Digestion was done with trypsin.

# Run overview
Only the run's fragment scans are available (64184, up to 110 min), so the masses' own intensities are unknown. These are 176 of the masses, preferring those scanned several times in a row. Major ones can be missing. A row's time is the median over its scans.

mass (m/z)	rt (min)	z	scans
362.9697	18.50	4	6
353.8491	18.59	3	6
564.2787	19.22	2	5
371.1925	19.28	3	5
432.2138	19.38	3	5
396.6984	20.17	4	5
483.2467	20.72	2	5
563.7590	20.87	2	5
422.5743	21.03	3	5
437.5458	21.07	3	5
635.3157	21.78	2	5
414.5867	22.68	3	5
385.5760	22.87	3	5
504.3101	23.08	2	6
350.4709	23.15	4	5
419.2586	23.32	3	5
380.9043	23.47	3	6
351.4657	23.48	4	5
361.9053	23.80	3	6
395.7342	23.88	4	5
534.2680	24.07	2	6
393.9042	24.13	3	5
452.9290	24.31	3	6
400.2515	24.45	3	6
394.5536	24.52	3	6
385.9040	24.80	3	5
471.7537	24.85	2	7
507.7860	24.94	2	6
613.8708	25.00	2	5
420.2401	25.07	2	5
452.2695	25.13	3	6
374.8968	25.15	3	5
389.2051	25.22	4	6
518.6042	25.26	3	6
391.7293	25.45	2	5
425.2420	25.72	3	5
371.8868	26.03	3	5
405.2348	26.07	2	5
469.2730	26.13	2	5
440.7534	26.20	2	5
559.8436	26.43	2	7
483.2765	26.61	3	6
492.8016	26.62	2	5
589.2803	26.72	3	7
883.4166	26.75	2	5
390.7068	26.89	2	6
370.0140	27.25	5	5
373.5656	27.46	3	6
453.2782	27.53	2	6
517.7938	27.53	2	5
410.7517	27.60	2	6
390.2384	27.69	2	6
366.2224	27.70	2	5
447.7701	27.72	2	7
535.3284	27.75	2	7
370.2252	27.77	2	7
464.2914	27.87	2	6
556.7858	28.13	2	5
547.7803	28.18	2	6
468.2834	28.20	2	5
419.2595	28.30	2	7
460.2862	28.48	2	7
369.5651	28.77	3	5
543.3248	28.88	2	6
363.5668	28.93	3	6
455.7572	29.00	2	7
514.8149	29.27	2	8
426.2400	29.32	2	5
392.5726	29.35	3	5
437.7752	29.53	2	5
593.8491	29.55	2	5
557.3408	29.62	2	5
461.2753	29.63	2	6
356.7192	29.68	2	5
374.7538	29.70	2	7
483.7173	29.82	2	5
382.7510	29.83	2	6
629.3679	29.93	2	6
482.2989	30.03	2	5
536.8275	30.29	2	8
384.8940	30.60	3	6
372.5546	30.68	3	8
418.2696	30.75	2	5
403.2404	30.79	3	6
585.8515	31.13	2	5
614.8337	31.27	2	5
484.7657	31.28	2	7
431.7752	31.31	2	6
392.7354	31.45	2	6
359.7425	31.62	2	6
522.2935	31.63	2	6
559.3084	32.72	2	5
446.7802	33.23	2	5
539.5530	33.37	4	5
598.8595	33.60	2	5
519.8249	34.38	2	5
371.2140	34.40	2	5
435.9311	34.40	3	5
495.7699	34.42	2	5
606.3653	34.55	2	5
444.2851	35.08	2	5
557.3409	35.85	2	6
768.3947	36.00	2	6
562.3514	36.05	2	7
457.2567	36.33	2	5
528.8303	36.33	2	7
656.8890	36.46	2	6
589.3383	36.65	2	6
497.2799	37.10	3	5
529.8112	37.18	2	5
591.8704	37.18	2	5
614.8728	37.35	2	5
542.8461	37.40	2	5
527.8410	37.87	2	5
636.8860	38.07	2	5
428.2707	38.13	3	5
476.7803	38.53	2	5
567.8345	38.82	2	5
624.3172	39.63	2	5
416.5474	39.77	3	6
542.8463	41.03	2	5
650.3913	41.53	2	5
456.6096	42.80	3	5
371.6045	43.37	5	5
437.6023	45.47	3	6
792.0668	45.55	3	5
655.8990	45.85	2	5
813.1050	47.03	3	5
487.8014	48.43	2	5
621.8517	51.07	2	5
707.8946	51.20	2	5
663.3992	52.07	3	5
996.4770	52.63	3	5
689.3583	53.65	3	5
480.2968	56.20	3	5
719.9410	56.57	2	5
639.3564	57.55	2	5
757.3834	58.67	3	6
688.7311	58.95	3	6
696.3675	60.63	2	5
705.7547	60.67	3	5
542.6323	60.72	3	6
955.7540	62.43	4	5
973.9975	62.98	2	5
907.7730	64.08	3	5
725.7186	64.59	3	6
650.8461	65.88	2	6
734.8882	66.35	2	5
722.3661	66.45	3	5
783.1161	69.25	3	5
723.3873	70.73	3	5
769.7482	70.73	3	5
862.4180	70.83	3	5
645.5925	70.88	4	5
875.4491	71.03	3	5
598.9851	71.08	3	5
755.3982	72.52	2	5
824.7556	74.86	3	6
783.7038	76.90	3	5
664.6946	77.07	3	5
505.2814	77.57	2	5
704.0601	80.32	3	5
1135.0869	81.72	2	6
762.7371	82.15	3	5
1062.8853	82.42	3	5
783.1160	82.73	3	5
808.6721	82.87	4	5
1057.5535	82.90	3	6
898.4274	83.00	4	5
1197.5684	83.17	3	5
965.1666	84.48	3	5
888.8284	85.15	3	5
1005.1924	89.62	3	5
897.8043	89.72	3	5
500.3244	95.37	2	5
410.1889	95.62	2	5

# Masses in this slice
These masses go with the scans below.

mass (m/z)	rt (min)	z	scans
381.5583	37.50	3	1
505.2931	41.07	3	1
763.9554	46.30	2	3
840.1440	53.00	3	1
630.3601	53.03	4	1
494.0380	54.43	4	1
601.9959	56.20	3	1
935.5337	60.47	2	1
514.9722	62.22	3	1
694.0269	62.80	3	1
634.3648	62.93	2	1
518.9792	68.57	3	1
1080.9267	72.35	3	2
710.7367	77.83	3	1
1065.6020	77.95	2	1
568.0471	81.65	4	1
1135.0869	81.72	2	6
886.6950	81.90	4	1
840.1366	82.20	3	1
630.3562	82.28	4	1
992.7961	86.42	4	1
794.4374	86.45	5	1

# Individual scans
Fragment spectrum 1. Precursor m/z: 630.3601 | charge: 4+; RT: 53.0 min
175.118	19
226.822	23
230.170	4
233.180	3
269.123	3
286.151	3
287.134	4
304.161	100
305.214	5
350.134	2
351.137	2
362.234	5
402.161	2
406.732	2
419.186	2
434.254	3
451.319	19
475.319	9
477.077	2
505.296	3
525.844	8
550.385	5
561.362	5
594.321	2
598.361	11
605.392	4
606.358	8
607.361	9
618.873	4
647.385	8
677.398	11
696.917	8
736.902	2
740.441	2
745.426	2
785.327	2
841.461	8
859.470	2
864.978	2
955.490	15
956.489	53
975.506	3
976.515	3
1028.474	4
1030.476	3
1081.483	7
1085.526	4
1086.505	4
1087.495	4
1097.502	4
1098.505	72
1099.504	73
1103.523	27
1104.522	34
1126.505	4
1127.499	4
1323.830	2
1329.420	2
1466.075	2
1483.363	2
Assigned peaks: 451.319 y1 +K(tmtpro); 550.385 y2 +V; 434.254 b1 +(tmtpro)-E; 505.296 b2 +A; 525.844 b4 2+ +LK(tmtpro); 561.362 b5 2+ +A; 618.873 b6 2+ +N(deam); 647.385 b7 2+ +G; 696.917 b8 2+ +V; 740.441 b9 2+ +S; 841.461 b11 2+ +SD; 976.515 b14-NH3 2+; 305.214 whole tag
Rank 1: (tmtpro)-EALK(tmtpro)AN(deam)GVSSDEASVK(tmtpro)
P(correct): 90%

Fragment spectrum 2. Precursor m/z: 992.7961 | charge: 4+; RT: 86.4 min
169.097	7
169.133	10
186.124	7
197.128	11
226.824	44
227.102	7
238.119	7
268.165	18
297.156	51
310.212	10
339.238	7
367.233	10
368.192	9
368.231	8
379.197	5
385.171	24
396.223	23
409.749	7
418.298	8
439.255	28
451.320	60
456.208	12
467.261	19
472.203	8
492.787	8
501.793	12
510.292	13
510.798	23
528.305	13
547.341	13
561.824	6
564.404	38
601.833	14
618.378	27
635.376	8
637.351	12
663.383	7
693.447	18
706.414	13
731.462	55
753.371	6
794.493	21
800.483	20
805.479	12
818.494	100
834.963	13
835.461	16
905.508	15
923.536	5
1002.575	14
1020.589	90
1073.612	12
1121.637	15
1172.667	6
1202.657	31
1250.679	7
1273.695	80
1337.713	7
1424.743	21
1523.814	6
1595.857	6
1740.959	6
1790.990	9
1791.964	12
Assigned peaks: 451.320 y1 +K(tmtpro); 564.404 y2 +L; 693.447 y3 +E; 794.493 y4 +T; 923.536 y5 +E; 1020.589 y6 +P; 510.798 y6 2+; 1121.637 y7 +T; 1250.679 y8 +E; 1337.713 y9 +S; 1424.743 y10 +S; 1523.814 y11 +V; 418.298 b1 +(tmtpro)-L; 547.341 b2 +E; 618.378 b3 +A; 731.462 b4 +L; 818.494 b5 +S; 1002.575 b7 +PS; 1073.612 b8 +A; 1202.657 b9 +E; 1273.695 b10 +A; 501.793 y6-H2O 2+; 800.483 b5-H2O; 169.097 int AP; 169.133 int PV-CO; 197.128 int PV; 227.102 int EP; 268.165 int VAP; 297.156 int PAQ; 310.212 int PVL; 367.233 int VAPV; 368.192 int APAQ; 385.171 int PSAE; 396.223 int PAQV; 439.255 int PVLE; 456.208 int PSAEA; 467.261 int PAQVA; 635.376 int PVLEPV
Rank 1: (tmtpro)-LEALSPSAEAPAQVAPVLEPVAVSSETPETELK(tmtpro)
P(correct): 99%

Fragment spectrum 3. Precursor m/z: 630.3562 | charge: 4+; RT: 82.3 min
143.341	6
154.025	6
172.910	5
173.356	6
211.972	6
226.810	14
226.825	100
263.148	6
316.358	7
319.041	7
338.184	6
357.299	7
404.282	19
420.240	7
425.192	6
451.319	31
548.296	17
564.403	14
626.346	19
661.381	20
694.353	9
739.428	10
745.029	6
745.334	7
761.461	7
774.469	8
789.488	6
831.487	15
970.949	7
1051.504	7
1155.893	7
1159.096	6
Assigned peaks: 451.319 y1 +K(tmtpro); 564.403 y2 +I; 420.240 b1 +(tmtpro)-D; 548.296 b2 +Q; 661.381 b3 +L; 774.469 b4 +L; 831.487 b5 +G
Rank 1: (tmtpro)-DQLLGVIDPEQAENQIK(tmtpro)
P(correct): 90%

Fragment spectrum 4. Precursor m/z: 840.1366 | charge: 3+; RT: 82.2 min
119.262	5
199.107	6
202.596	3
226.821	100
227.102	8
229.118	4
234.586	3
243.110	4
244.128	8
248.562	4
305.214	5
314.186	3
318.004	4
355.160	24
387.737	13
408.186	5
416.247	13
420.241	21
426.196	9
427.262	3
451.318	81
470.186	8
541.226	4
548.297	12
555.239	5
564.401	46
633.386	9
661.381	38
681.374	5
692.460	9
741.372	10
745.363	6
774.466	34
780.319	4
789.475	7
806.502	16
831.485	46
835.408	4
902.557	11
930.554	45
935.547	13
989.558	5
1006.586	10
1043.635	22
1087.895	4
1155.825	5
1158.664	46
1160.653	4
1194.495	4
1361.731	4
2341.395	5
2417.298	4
The same neutral mass as scan 3, at another charge and at about the same time. The peaks in common include scan 3's b1, b2, b3, b4, b5, y1 and y2.
Assigned peaks: 451.318 y1 +K(tmtpro); 564.401 y2 +I; 692.460 y3 +Q; 806.502 y4 +N; 935.547 y5 +E; 1006.586 y6 +A; 420.241 b1 +(tmtpro)-D; 548.297 b2 +Q; 661.381 b3 +L; 774.466 b4 +L; 831.485 b5 +G; 930.554 b6 +V; 1043.635 b7 +I; 1158.664 b8 +D; 789.475 y4-NH3; 989.558 y6-NH3; 633.386 a3; 902.557 a6; 199.107 int PE-CO; 227.102 int PE; 229.118 int ID; 243.110 int NQ; 355.160 int PEQ; 426.196 int PEQA; 470.186 int DPEQ; 555.239 int PEQAE; 305.214 whole tag
Rank 1: (tmtpro)-DQLLGVIDPEQAENQIK(tmtpro)
P(correct): 99%

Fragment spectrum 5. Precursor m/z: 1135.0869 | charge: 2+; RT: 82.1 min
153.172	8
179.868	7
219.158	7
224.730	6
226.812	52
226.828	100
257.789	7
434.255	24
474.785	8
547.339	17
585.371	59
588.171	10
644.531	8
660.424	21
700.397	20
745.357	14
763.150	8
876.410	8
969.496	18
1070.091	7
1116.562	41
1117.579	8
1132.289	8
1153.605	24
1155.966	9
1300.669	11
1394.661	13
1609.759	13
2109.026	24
Assigned peaks: 585.371 y5; 700.397 y6 +D; 969.496 y9 +PGD; 1116.562 y10 +F; 1394.661 y12 +YD; 1609.759 y14 +SQ; 434.255 b1 +(tmtpro)-E; 547.339 b2 +L; 660.424 b3 +L; 1153.605 b7; 1300.669 b8 +F
Rank 1: (tmtpro)-ELLSQYDFPGDDTPIVR
P(correct): 99%

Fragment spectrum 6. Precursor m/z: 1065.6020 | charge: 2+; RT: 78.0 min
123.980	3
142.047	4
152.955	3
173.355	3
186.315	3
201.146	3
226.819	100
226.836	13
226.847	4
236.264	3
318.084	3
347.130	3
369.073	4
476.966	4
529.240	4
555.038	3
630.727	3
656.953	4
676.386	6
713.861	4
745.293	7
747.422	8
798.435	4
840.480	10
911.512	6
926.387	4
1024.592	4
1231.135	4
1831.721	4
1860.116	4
Assigned peaks: 840.480 y4; 911.512 y5 +A; 1024.592 y6 +L; 676.386 b3 +(tmtpro)-EEI; 747.422 b4 +A
Rank 1: (tmtpro)-EEIAPVYLAPEYK(tmtpro)
P(correct): 90%

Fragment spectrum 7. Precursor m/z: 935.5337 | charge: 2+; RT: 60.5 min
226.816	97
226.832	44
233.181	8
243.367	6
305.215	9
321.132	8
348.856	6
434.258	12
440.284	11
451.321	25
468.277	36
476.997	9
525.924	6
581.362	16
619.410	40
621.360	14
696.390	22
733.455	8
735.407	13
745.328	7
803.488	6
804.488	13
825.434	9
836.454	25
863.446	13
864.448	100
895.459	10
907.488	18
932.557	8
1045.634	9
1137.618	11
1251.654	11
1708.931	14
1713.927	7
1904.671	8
Assigned peaks: 451.321 y1 +K(tmtpro); 619.410 y3 +PA; 733.455 y4 +N; 804.488 y5 +A; 932.557 y6 +Q; 1045.634 y7 +L; 468.277 b1 +(tmtpro)-Y; 581.362 b2 +I; 696.390 b3 +N(deam); 825.434 b4 +E; 1137.618 b7 +LQA; 1251.654 b8 +N; 440.284 a1; 305.215 whole tag
Rank 1: (tmtpro)-YIN(deam)ELQANPAK(tmtpro)
P(correct): 99%

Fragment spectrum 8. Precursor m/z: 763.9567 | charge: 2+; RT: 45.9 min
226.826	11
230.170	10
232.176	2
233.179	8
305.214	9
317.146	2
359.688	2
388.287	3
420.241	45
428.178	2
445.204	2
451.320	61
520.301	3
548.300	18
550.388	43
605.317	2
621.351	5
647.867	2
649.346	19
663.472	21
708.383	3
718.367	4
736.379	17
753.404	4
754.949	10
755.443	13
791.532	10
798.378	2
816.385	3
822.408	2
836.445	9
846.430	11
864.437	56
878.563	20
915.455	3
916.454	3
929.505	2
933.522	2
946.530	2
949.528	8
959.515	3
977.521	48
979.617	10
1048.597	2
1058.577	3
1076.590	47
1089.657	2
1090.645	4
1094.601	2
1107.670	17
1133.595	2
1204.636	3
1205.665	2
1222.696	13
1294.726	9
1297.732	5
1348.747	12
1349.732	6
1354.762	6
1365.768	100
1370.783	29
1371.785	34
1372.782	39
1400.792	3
Assigned peaks: 451.320 y1 +K(tmtpro); 550.388 y2 +V; 663.472 y3 +I; 791.532 y4 +Q; 878.563 y5 +S; 979.617 y6 +T; 1107.670 y7 +Q; 420.241 b1 +(tmtpro)-D; 548.300 b2 +Q; 649.346 b3 +T; 736.379 b4 +S; 864.437 b5 +Q; 977.521 b6 +I; 1076.590 b7 +V; 1089.657 y7-H2O; 1090.645 y7-NH3; 718.367 b4-H2O; 846.430 b5-H2O; 959.515 b6-H2O; 1058.577 b7-H2O; 520.301 a2; 621.351 a3; 708.383 a4; 836.445 a5; 949.528 a6; 1048.597 a7; 754.949 precursor-H2O 2+; 755.443 precursor-NH3 2+; 317.146 int QTS; 445.204 int QTSQ; 305.214 whole tag
Rank 1: (tmtpro)-DQTSQIVK(tmtpro)
P(correct): 99%

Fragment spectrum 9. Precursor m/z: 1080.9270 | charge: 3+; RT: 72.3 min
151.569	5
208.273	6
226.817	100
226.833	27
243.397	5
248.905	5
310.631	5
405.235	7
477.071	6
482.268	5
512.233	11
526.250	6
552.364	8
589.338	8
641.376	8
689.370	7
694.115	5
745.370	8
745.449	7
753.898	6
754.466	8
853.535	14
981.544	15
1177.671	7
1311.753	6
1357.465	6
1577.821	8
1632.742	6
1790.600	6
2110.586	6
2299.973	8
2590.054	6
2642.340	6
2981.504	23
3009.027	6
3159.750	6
Assigned peaks: 552.364 y2 +TK(tmtpro); 754.466 y4 +TT; 853.535 y5 +V; 641.376 b3 +(tmtpro)-HQA; 405.235 b5 2+ +PA; 981.544 b7 +AT; 1177.671 b9 +PV; 589.338 b9 2+; 689.370 b11 2+ +AE; 753.898 b12 2+ +E; 1577.821 b13 +A; 482.268 b7-H2O 2+; 512.233 int PEGID; 526.250 int PVAEE
Rank 1: (tmtpro)-HQAPAATPVAEEAPEGIDLSVVTTTK(tmtpro)
P(correct): 90%

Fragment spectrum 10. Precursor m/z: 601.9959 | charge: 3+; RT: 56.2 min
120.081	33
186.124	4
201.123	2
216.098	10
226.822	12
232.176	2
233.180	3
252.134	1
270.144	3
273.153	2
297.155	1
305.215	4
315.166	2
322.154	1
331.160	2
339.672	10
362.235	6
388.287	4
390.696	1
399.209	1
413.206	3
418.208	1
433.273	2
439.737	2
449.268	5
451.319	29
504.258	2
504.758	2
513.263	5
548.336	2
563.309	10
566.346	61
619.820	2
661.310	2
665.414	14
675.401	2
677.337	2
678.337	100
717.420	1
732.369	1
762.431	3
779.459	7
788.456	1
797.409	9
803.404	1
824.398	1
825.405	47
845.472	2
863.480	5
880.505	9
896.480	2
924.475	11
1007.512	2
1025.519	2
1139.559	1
Assigned peaks: 451.319 y1 +K(tmtpro); 566.346 y2 +D; 665.414 y3 +V; 779.459 y4 +N; 880.505 y5 +T; 362.235 b1 +(tmtpro)-G; 449.268 b2 +S; 563.309 b3 +N; 678.337 b4 +D; 825.405 b5 +F; 924.475 b6 +V; 1025.519 b7 +T; 1139.559 b8 +N; 548.336 y2-H2O; 762.431 y4-NH3; 863.480 y5-NH3; 661.310 b4-NH3; 1007.512 b7-H2O; 797.409 a5; 896.480 a6; 201.123 int VT; 216.098 int TN; 297.155 int VTN-H2O; 315.166 int VTN; 120.081 F immonium; 305.215 whole tag
Rank 1: (tmtpro)-GSNDFVTNVDK(tmtpro)
P(correct): 99%

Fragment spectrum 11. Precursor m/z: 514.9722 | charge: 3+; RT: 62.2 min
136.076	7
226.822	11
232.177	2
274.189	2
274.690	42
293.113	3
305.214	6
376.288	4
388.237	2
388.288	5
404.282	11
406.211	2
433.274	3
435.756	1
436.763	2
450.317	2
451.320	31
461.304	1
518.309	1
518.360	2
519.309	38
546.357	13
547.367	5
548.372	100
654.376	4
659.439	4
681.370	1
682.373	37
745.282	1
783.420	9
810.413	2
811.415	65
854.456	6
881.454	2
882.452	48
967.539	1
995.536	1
Assigned peaks: 451.320 y1 +K(tmtpro); 548.372 y2 +P; 274.690 y2 2+; 404.282 b1 +(tmtpro)-V; 519.309 b2 +D; 682.373 b3 +Y; 811.415 b4 +E; 882.452 b5 +A; 995.536 b6 +I; 376.288 a1; 654.376 a3; 783.420 a4; 854.456 a5; 967.539 a6; 293.113 int YE; 136.076 Y immonium; 305.214 whole tag
Rank 1: (tmtpro)-VDYEAIPK(tmtpro)
P(correct): 99%

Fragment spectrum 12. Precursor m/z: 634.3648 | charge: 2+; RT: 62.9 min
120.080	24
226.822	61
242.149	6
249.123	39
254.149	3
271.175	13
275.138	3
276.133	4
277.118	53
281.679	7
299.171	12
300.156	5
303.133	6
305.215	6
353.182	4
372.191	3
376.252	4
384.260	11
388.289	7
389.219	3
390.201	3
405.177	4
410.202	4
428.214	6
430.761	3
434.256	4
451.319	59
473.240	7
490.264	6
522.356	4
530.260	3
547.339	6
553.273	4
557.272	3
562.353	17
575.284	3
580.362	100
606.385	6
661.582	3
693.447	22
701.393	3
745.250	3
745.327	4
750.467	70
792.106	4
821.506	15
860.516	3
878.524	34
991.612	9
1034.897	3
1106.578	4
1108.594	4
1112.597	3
Assigned peaks: 451.319 y1 +K(tmtpro); 580.362 y2 +E; 693.447 y3 +I; 750.467 y4 +G; 821.506 y5 +A; 878.524 y6 +G; 991.612 y7 +L; 277.118 b2 +FE; 390.201 b3 +L; 575.284 b6 +GAG; 562.353 y2-H2O; 860.516 y6-H2O; 430.761 y6-H2O 2+; 372.191 b3-H2O; 557.272 b6-H2O; 249.123 a2; 242.149 int LGA; 299.171 int LGAG; 300.156 int ELG; 120.080 F immonium; 305.215 whole tag
Rank 1: FELGAGIEK(tmtpro)
P(correct): 99%

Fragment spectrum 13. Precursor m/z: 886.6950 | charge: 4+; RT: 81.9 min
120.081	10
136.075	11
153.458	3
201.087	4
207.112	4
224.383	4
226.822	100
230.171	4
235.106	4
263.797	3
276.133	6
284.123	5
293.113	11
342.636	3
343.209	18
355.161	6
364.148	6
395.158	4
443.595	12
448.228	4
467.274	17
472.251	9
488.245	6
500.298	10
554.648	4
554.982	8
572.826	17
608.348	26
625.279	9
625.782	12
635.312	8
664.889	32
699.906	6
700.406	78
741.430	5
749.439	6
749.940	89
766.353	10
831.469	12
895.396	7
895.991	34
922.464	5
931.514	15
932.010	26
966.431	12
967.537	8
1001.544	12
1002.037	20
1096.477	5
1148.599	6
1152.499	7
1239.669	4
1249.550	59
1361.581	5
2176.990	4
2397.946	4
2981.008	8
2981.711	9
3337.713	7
Assigned peaks: 343.209 y3 +PAR; 472.251 y4 +E; 635.312 y5 +Y; 766.353 y6 +M; 895.396 y7 +E; 966.431 y8 +A; 1152.499 y10 +GE; 1249.550 y11 +P; 625.279 y11 2+; 572.826 b4 2+; 608.348 b5 2+ +A; 664.889 b6 2+ +I; 700.406 b7 2+ +A; 749.940 b8 2+ +V; 831.469 b9 2+ +Y; 895.991 b10 2+ +E; 931.514 b11 2+ +A; 741.430 b8-NH3 2+; 1001.544 b13-H2O 2+; 1002.037 b13-NH3 2+; 201.087 int EA; 207.112 int SF-CO; 235.106 int SF; 276.133 int FQ; 284.123 int PGE; 293.113 int YE; 355.161 int PGEA; 364.148 int YEA; 120.081 F immonium; 136.075 Y immonium; 625.782 y11 2+ M+1; 932.010 b11 2+ M+1
Rank 1: (tmtpro)-EYK(tmtpro)DAIAVYEAASFQPGEAEMYEPAR
P(correct): 99%

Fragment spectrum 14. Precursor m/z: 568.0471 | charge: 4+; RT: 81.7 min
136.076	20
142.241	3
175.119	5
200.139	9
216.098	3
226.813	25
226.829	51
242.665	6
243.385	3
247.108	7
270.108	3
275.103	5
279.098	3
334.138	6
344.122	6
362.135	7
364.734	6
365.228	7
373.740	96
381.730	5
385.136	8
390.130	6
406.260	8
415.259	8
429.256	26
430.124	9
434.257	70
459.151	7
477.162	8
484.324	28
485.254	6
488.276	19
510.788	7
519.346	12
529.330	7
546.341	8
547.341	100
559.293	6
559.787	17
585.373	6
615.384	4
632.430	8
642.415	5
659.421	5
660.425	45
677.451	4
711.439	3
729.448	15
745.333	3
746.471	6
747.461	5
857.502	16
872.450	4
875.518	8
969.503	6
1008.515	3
Same neutral mass as scan 5, at another charge and at about the same time. Recurring here: that scan's b1, b2, b3, y5 and y9.
Assigned peaks: 175.119 y1 +R; 484.324 y4 +PIV; 242.665 y4 2+; 585.373 y5 +T; 872.450 y8 +GDD; 969.503 y9 +P; 485.254 y9 2+; 434.257 b1 +(tmtpro)-E; 547.341 b2 +L; 660.425 b3 +L; 747.461 b4 +S; 875.518 b5 +Q; 529.330 b2-H2O; 642.415 b3-H2O; 729.448 b4-H2O; 857.502 b5-H2O; 406.260 a1; 519.346 a2; 632.430 a3; 216.098 int SQ; 270.108 int PGD; 279.098 int YD; 385.136 int PGDD; 136.076 Y immonium
Rank 1: (tmtpro)-ELLSQYDFPGDDTPIVR
P(correct): 99%

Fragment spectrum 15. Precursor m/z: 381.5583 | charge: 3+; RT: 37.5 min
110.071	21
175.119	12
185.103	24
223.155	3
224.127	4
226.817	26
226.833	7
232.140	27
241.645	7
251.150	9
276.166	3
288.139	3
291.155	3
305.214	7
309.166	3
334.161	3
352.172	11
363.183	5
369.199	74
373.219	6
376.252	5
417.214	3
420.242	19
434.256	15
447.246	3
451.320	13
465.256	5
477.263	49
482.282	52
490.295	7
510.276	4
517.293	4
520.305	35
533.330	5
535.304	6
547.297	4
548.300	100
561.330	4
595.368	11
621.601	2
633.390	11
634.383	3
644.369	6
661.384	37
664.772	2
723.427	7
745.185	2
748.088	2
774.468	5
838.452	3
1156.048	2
Assigned peaks: 175.119 y1 +R; 232.140 y2 +G; 369.199 y3 +H; 185.103 y3 2+; 482.282 y4 +L; 241.645 y4 2+; 595.368 y5 +L; 723.427 y7 +GA; 420.242 b1 +(tmtpro)-D; 477.263 b2 +G; 548.300 b3 +A; 661.384 b4 +L; 774.468 b5 +L; 352.172 y3-NH3; 465.256 y4-NH3; 520.305 a3; 633.390 a4; 223.155 int LH-CO; 251.150 int LH; 110.071 H immonium; 305.214 whole tag
Rank 1: (tmtpro)-DGALLHGR
P(correct): 99%

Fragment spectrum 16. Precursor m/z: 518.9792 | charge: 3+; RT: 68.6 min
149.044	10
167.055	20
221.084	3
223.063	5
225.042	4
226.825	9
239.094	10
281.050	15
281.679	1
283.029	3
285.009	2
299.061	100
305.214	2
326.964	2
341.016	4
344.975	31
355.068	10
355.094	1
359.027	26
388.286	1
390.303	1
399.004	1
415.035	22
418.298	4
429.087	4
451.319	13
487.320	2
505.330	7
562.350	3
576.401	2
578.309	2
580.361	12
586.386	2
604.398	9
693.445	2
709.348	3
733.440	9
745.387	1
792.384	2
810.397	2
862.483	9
Assigned peaks: 451.319 y1 +K(tmtpro); 580.361 y2 +E; 693.445 y3 +L; 418.298 b1 +(tmtpro)-L; 505.330 b2 +S; 604.398 b3 +V; 733.440 b4 +E; 862.483 b5 +E; 562.350 y2-H2O; 281.679 y2-H2O 2+; 487.320 b2-H2O; 586.386 b3-H2O; 390.303 a1; 576.401 a3; 305.214 whole tag
Rank 1: (tmtpro)-LSVEELEK(tmtpro)
P(correct): 99%

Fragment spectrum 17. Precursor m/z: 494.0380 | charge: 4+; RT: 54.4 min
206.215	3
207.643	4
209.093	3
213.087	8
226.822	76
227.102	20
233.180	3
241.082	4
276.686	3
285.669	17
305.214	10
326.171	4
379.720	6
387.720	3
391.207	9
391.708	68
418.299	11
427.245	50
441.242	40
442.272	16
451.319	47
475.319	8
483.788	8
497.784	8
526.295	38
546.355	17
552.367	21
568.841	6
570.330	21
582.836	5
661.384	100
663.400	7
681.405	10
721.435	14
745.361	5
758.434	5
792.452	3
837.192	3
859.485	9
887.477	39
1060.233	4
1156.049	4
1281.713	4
Assigned peaks: 451.319 y1 +K(tmtpro); 552.367 y2 +T; 276.686 y2 2+; 681.405 y3 +E; 442.272 b1 +(tmtpro)-H; 570.330 b2 +Q; 285.669 b2 2+; 391.708 b4 2+ +PD; 441.242 b5 2+ +V; 497.784 b6 2+ +I; 526.295 b7 2+ +G; 582.836 b8 2+ +L; 663.400 y3-H2O; 213.087 int PD; 305.214 whole tag
Rank 1: (tmtpro)-HQPDVIGLQETK(tmtpro)
P(correct): 99%

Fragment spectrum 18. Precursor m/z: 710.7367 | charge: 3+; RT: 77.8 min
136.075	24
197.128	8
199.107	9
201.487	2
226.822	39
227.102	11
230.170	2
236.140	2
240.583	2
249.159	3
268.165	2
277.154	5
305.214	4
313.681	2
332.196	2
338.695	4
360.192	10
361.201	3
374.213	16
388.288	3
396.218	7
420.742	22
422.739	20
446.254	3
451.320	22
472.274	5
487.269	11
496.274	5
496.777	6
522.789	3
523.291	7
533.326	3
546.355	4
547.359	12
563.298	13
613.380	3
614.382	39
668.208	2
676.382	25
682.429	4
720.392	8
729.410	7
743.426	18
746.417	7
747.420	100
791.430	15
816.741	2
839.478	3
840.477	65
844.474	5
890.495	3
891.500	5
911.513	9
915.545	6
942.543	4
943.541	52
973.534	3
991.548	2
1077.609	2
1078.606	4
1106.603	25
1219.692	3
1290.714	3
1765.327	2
The same neutral mass as scan 6, at another charge and at about the same time. Shared peaks include scan 6's b3, b4, y4 and y5.
Assigned peaks: 451.320 y1 +K(tmtpro); 614.382 y2 +Y; 743.426 y3 +E; 840.477 y4 +P; 420.742 y4 2+; 911.513 y5 +A; 563.298 b2 +(tmtpro)-EE; 676.382 b3 +I; 747.420 b4 +A; 844.474 b5 +P; 943.541 b6 +V; 1106.603 b7 +Y; 1219.692 b8 +L; 1290.714 b9 +A; 729.410 b4-H2O; 915.545 a6; 1078.606 a7; 197.128 int PV; 199.107 int PE-CO; 227.102 int PE; 249.159 int YL-CO; 268.165 int APV; 277.154 int YL; 360.192 int PVY; 136.075 Y immonium; 305.214 whole tag
Rank 1: (tmtpro)-EEIAPVYLAPEYK(tmtpro)
P(correct): 99%

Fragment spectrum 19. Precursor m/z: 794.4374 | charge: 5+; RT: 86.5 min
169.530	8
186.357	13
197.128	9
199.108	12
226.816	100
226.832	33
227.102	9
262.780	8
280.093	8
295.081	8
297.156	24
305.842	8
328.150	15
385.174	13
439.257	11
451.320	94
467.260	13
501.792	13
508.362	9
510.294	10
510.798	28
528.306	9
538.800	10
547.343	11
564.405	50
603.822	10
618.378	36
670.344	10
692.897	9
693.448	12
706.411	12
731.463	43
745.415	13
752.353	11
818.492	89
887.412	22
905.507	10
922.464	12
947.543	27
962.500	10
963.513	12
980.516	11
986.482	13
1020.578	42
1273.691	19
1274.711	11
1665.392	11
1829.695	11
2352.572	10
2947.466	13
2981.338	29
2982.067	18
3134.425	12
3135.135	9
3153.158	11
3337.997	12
Same neutral mass as scan 2, in a different charge state and at about the same time. Recurring here: that scan's b3, b4, b5, b10, y1, y2, y3 and y6 2+.
Assigned peaks: 451.320 y1 +K(tmtpro); 564.405 y2 +L; 693.448 y3 +E; 510.798 y6 2+ +PET; 547.343 b2 +(tmtpro)-LE; 618.378 b3 +A; 731.463 b4 +L; 818.492 b5 +S; 1273.691 b10; 501.792 y6-H2O 2+; 297.156 int PAQ; 328.150 int ETP; 385.174 int PSAE; 439.257 int PVLE; 467.260 int PAQVA
Rank 1: (tmtpro)-LEALSPSAEAPAQVAPVLEPVAVSSETPETELK(tmtpro)
P(correct): 90%

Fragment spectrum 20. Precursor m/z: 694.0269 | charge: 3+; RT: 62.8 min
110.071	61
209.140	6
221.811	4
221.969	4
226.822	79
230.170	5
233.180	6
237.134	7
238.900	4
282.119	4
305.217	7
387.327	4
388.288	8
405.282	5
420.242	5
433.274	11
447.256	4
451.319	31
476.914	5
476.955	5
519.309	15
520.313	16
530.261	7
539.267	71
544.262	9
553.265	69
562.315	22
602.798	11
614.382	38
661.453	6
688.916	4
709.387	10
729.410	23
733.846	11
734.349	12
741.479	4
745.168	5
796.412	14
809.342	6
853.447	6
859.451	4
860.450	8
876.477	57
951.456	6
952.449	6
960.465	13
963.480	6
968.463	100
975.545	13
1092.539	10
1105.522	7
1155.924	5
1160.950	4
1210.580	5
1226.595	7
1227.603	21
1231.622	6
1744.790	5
Assigned peaks: 451.319 y1 +K(tmtpro); 614.382 y2 +Y; 729.410 y3 +D; 876.477 y4 +F; 975.545 y5 +V; 433.274 b1 +(tmtpro)-Q; 562.315 b2 +E; 709.387 b3 +F; 796.412 b4 +S; 968.463 b6 +GD; 1105.522 b7 +H; 553.265 b7 2+; 602.798 b8 2+ +V; 733.846 b10 2+ +FD; 859.451 y4-NH3; 544.262 b7-H2O 2+; 405.282 a1; 209.140 int HV-CO; 237.134 int HV; 110.071 H immonium; 734.349 b10 2+ M+1
Rank 1: (tmtpro)-QEFSGDHVFDYK(tmtpro)
P(correct): 99%

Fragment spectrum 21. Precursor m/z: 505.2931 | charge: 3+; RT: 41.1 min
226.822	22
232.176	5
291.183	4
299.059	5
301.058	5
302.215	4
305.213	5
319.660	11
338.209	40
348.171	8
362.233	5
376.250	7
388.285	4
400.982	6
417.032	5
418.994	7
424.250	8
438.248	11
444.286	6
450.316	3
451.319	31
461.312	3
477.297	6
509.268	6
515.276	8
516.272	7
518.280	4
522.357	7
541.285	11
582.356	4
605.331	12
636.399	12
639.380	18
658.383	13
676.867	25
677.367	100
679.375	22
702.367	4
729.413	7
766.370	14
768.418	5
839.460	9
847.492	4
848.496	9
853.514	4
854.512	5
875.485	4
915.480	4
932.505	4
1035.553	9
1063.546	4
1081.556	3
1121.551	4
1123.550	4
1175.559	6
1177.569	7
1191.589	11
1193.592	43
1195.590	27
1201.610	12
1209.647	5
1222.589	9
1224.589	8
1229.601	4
Assigned peaks: 451.319 y1 +K(tmtpro); 582.356 y2 +M; 639.380 y3 +G; 768.418 y4 +E; 839.460 y5 +A; 461.312 b1 +(tmtpro)-R; 338.209 b3 2+ +VD; 875.485 b5 +AE; 438.248 b5 2+; 932.505 b6 +G; 1063.546 b7 +M; 1035.553 y7-H2O; 518.280 y7-H2O 2+; 658.383 b3-NH3; 729.413 b4-NH3; 915.480 b6-NH3; 847.492 a5; 305.213 whole tag
Rank 1: (tmtpro)-RVDAEGMK(tmtpro)
P(correct): 99%

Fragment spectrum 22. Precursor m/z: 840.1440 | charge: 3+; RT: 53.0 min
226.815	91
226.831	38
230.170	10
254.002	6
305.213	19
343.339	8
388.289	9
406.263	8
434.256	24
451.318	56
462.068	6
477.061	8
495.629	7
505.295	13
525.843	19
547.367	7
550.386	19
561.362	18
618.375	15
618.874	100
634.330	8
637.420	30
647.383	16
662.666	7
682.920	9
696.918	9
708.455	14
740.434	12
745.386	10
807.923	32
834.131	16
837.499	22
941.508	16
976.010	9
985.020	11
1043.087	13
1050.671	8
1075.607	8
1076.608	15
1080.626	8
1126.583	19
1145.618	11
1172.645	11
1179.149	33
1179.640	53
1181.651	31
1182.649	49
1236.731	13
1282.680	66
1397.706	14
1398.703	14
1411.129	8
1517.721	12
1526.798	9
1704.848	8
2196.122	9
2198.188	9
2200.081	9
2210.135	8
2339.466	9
Same neutral mass as scan 1, in a different charge state and at about the same time. Recurring here: scan 1's b4 2+, b5 2+, b6 2+, b7 2+, b8 2+, b9 2+, y1 and y2.
Assigned peaks: 451.318 y1 +K(tmtpro); 550.386 y2 +V; 637.420 y3 +S; 708.455 y4 +A; 837.499 y5 +E; 1126.583 y8 +SSD; 1282.680 y10 +GV; 1397.706 y11 +N(deam); 1043.087 y15 2+; 434.256 b1 +(tmtpro)-E; 505.295 b2 +A; 618.375 b3 +L; 1050.671 b4 +K(tmtpro); 525.843 b4 2+; 561.362 b5 2+ +A; 1236.731 b6 +N(deam); 618.874 b6 2+; 647.383 b7 2+ +G; 696.918 b8 2+ +V; 740.434 b9 2+ +S; 941.508 b13 2+; 985.020 b14 2+ +S; 976.010 b14-H2O 2+; 406.263 a1; 834.131 precursor-H2O 3+; 305.213 whole tag; 1398.703 y11 M+1
Rank 1: (tmtpro)-EALK(tmtpro)AN(deam)GVSSDEASVK(tmtpro)
P(correct): 99%

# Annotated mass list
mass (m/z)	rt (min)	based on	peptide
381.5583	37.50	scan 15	(tmtpro)-DGALLHGR
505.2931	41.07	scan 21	(tmtpro)-RVDAEGMK(tmtpro)
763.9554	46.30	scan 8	(tmtpro)-DQTSQIVK(tmtpro)
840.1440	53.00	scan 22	(tmtpro)-EALK(tmtpro)AN(deam)GVSSDEASVK(tmtpro)
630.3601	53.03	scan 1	(tmtpro)-EALK(tmtpro)AN(deam)GVSSDEASVK(tmtpro)
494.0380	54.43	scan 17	(tmtpro)-HQPDVIGLQETK(tmtpro)
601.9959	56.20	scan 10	(tmtpro)-GSNDFVTNVDK(tmtpro)
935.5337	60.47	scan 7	(tmtpro)-YIN(deam)ELQANPAK(tmtpro)
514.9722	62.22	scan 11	(tmtpro)-VDYEAIPK(tmtpro)
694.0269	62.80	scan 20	(tmtpro)-QEFSGDHVFDYK(tmtpro)
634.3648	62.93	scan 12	FELGAGIEK(tmtpro)
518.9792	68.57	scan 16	(tmtpro)-LSVEELEK(tmtpro)
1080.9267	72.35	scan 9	(tmtpro)-HQAPAATPVAEEAPEGIDLSVVTTTK(tmtpro)
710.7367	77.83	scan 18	(tmtpro)-EEIAPVYLAPEYK(tmtpro)
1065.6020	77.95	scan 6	(tmtpro)-EEIAPVYLAPEYK(tmtpro)
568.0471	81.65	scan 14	(tmtpro)-ELLSQYDFPGDDTPIVR
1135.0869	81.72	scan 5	(tmtpro)-ELLSQYDFPGDDTPIVR
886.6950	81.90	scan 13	(tmtpro)-EYK(tmtpro)DAIAVYEAASFQPGEAEMYEPAR
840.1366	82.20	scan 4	(tmtpro)-DQLLGVIDPEQAENQIK(tmtpro)
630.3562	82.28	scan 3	(tmtpro)-DQLLGVIDPEQAENQIK(tmtpro)
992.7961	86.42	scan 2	(tmtpro)-LEALSPSAEAPAQVAPVLEPVAVSSETPETELK(tmtpro)
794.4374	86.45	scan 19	(tmtpro)-LEALSPSAEAPAQVAPVLEPVAVSSETPETELK(tmtpro)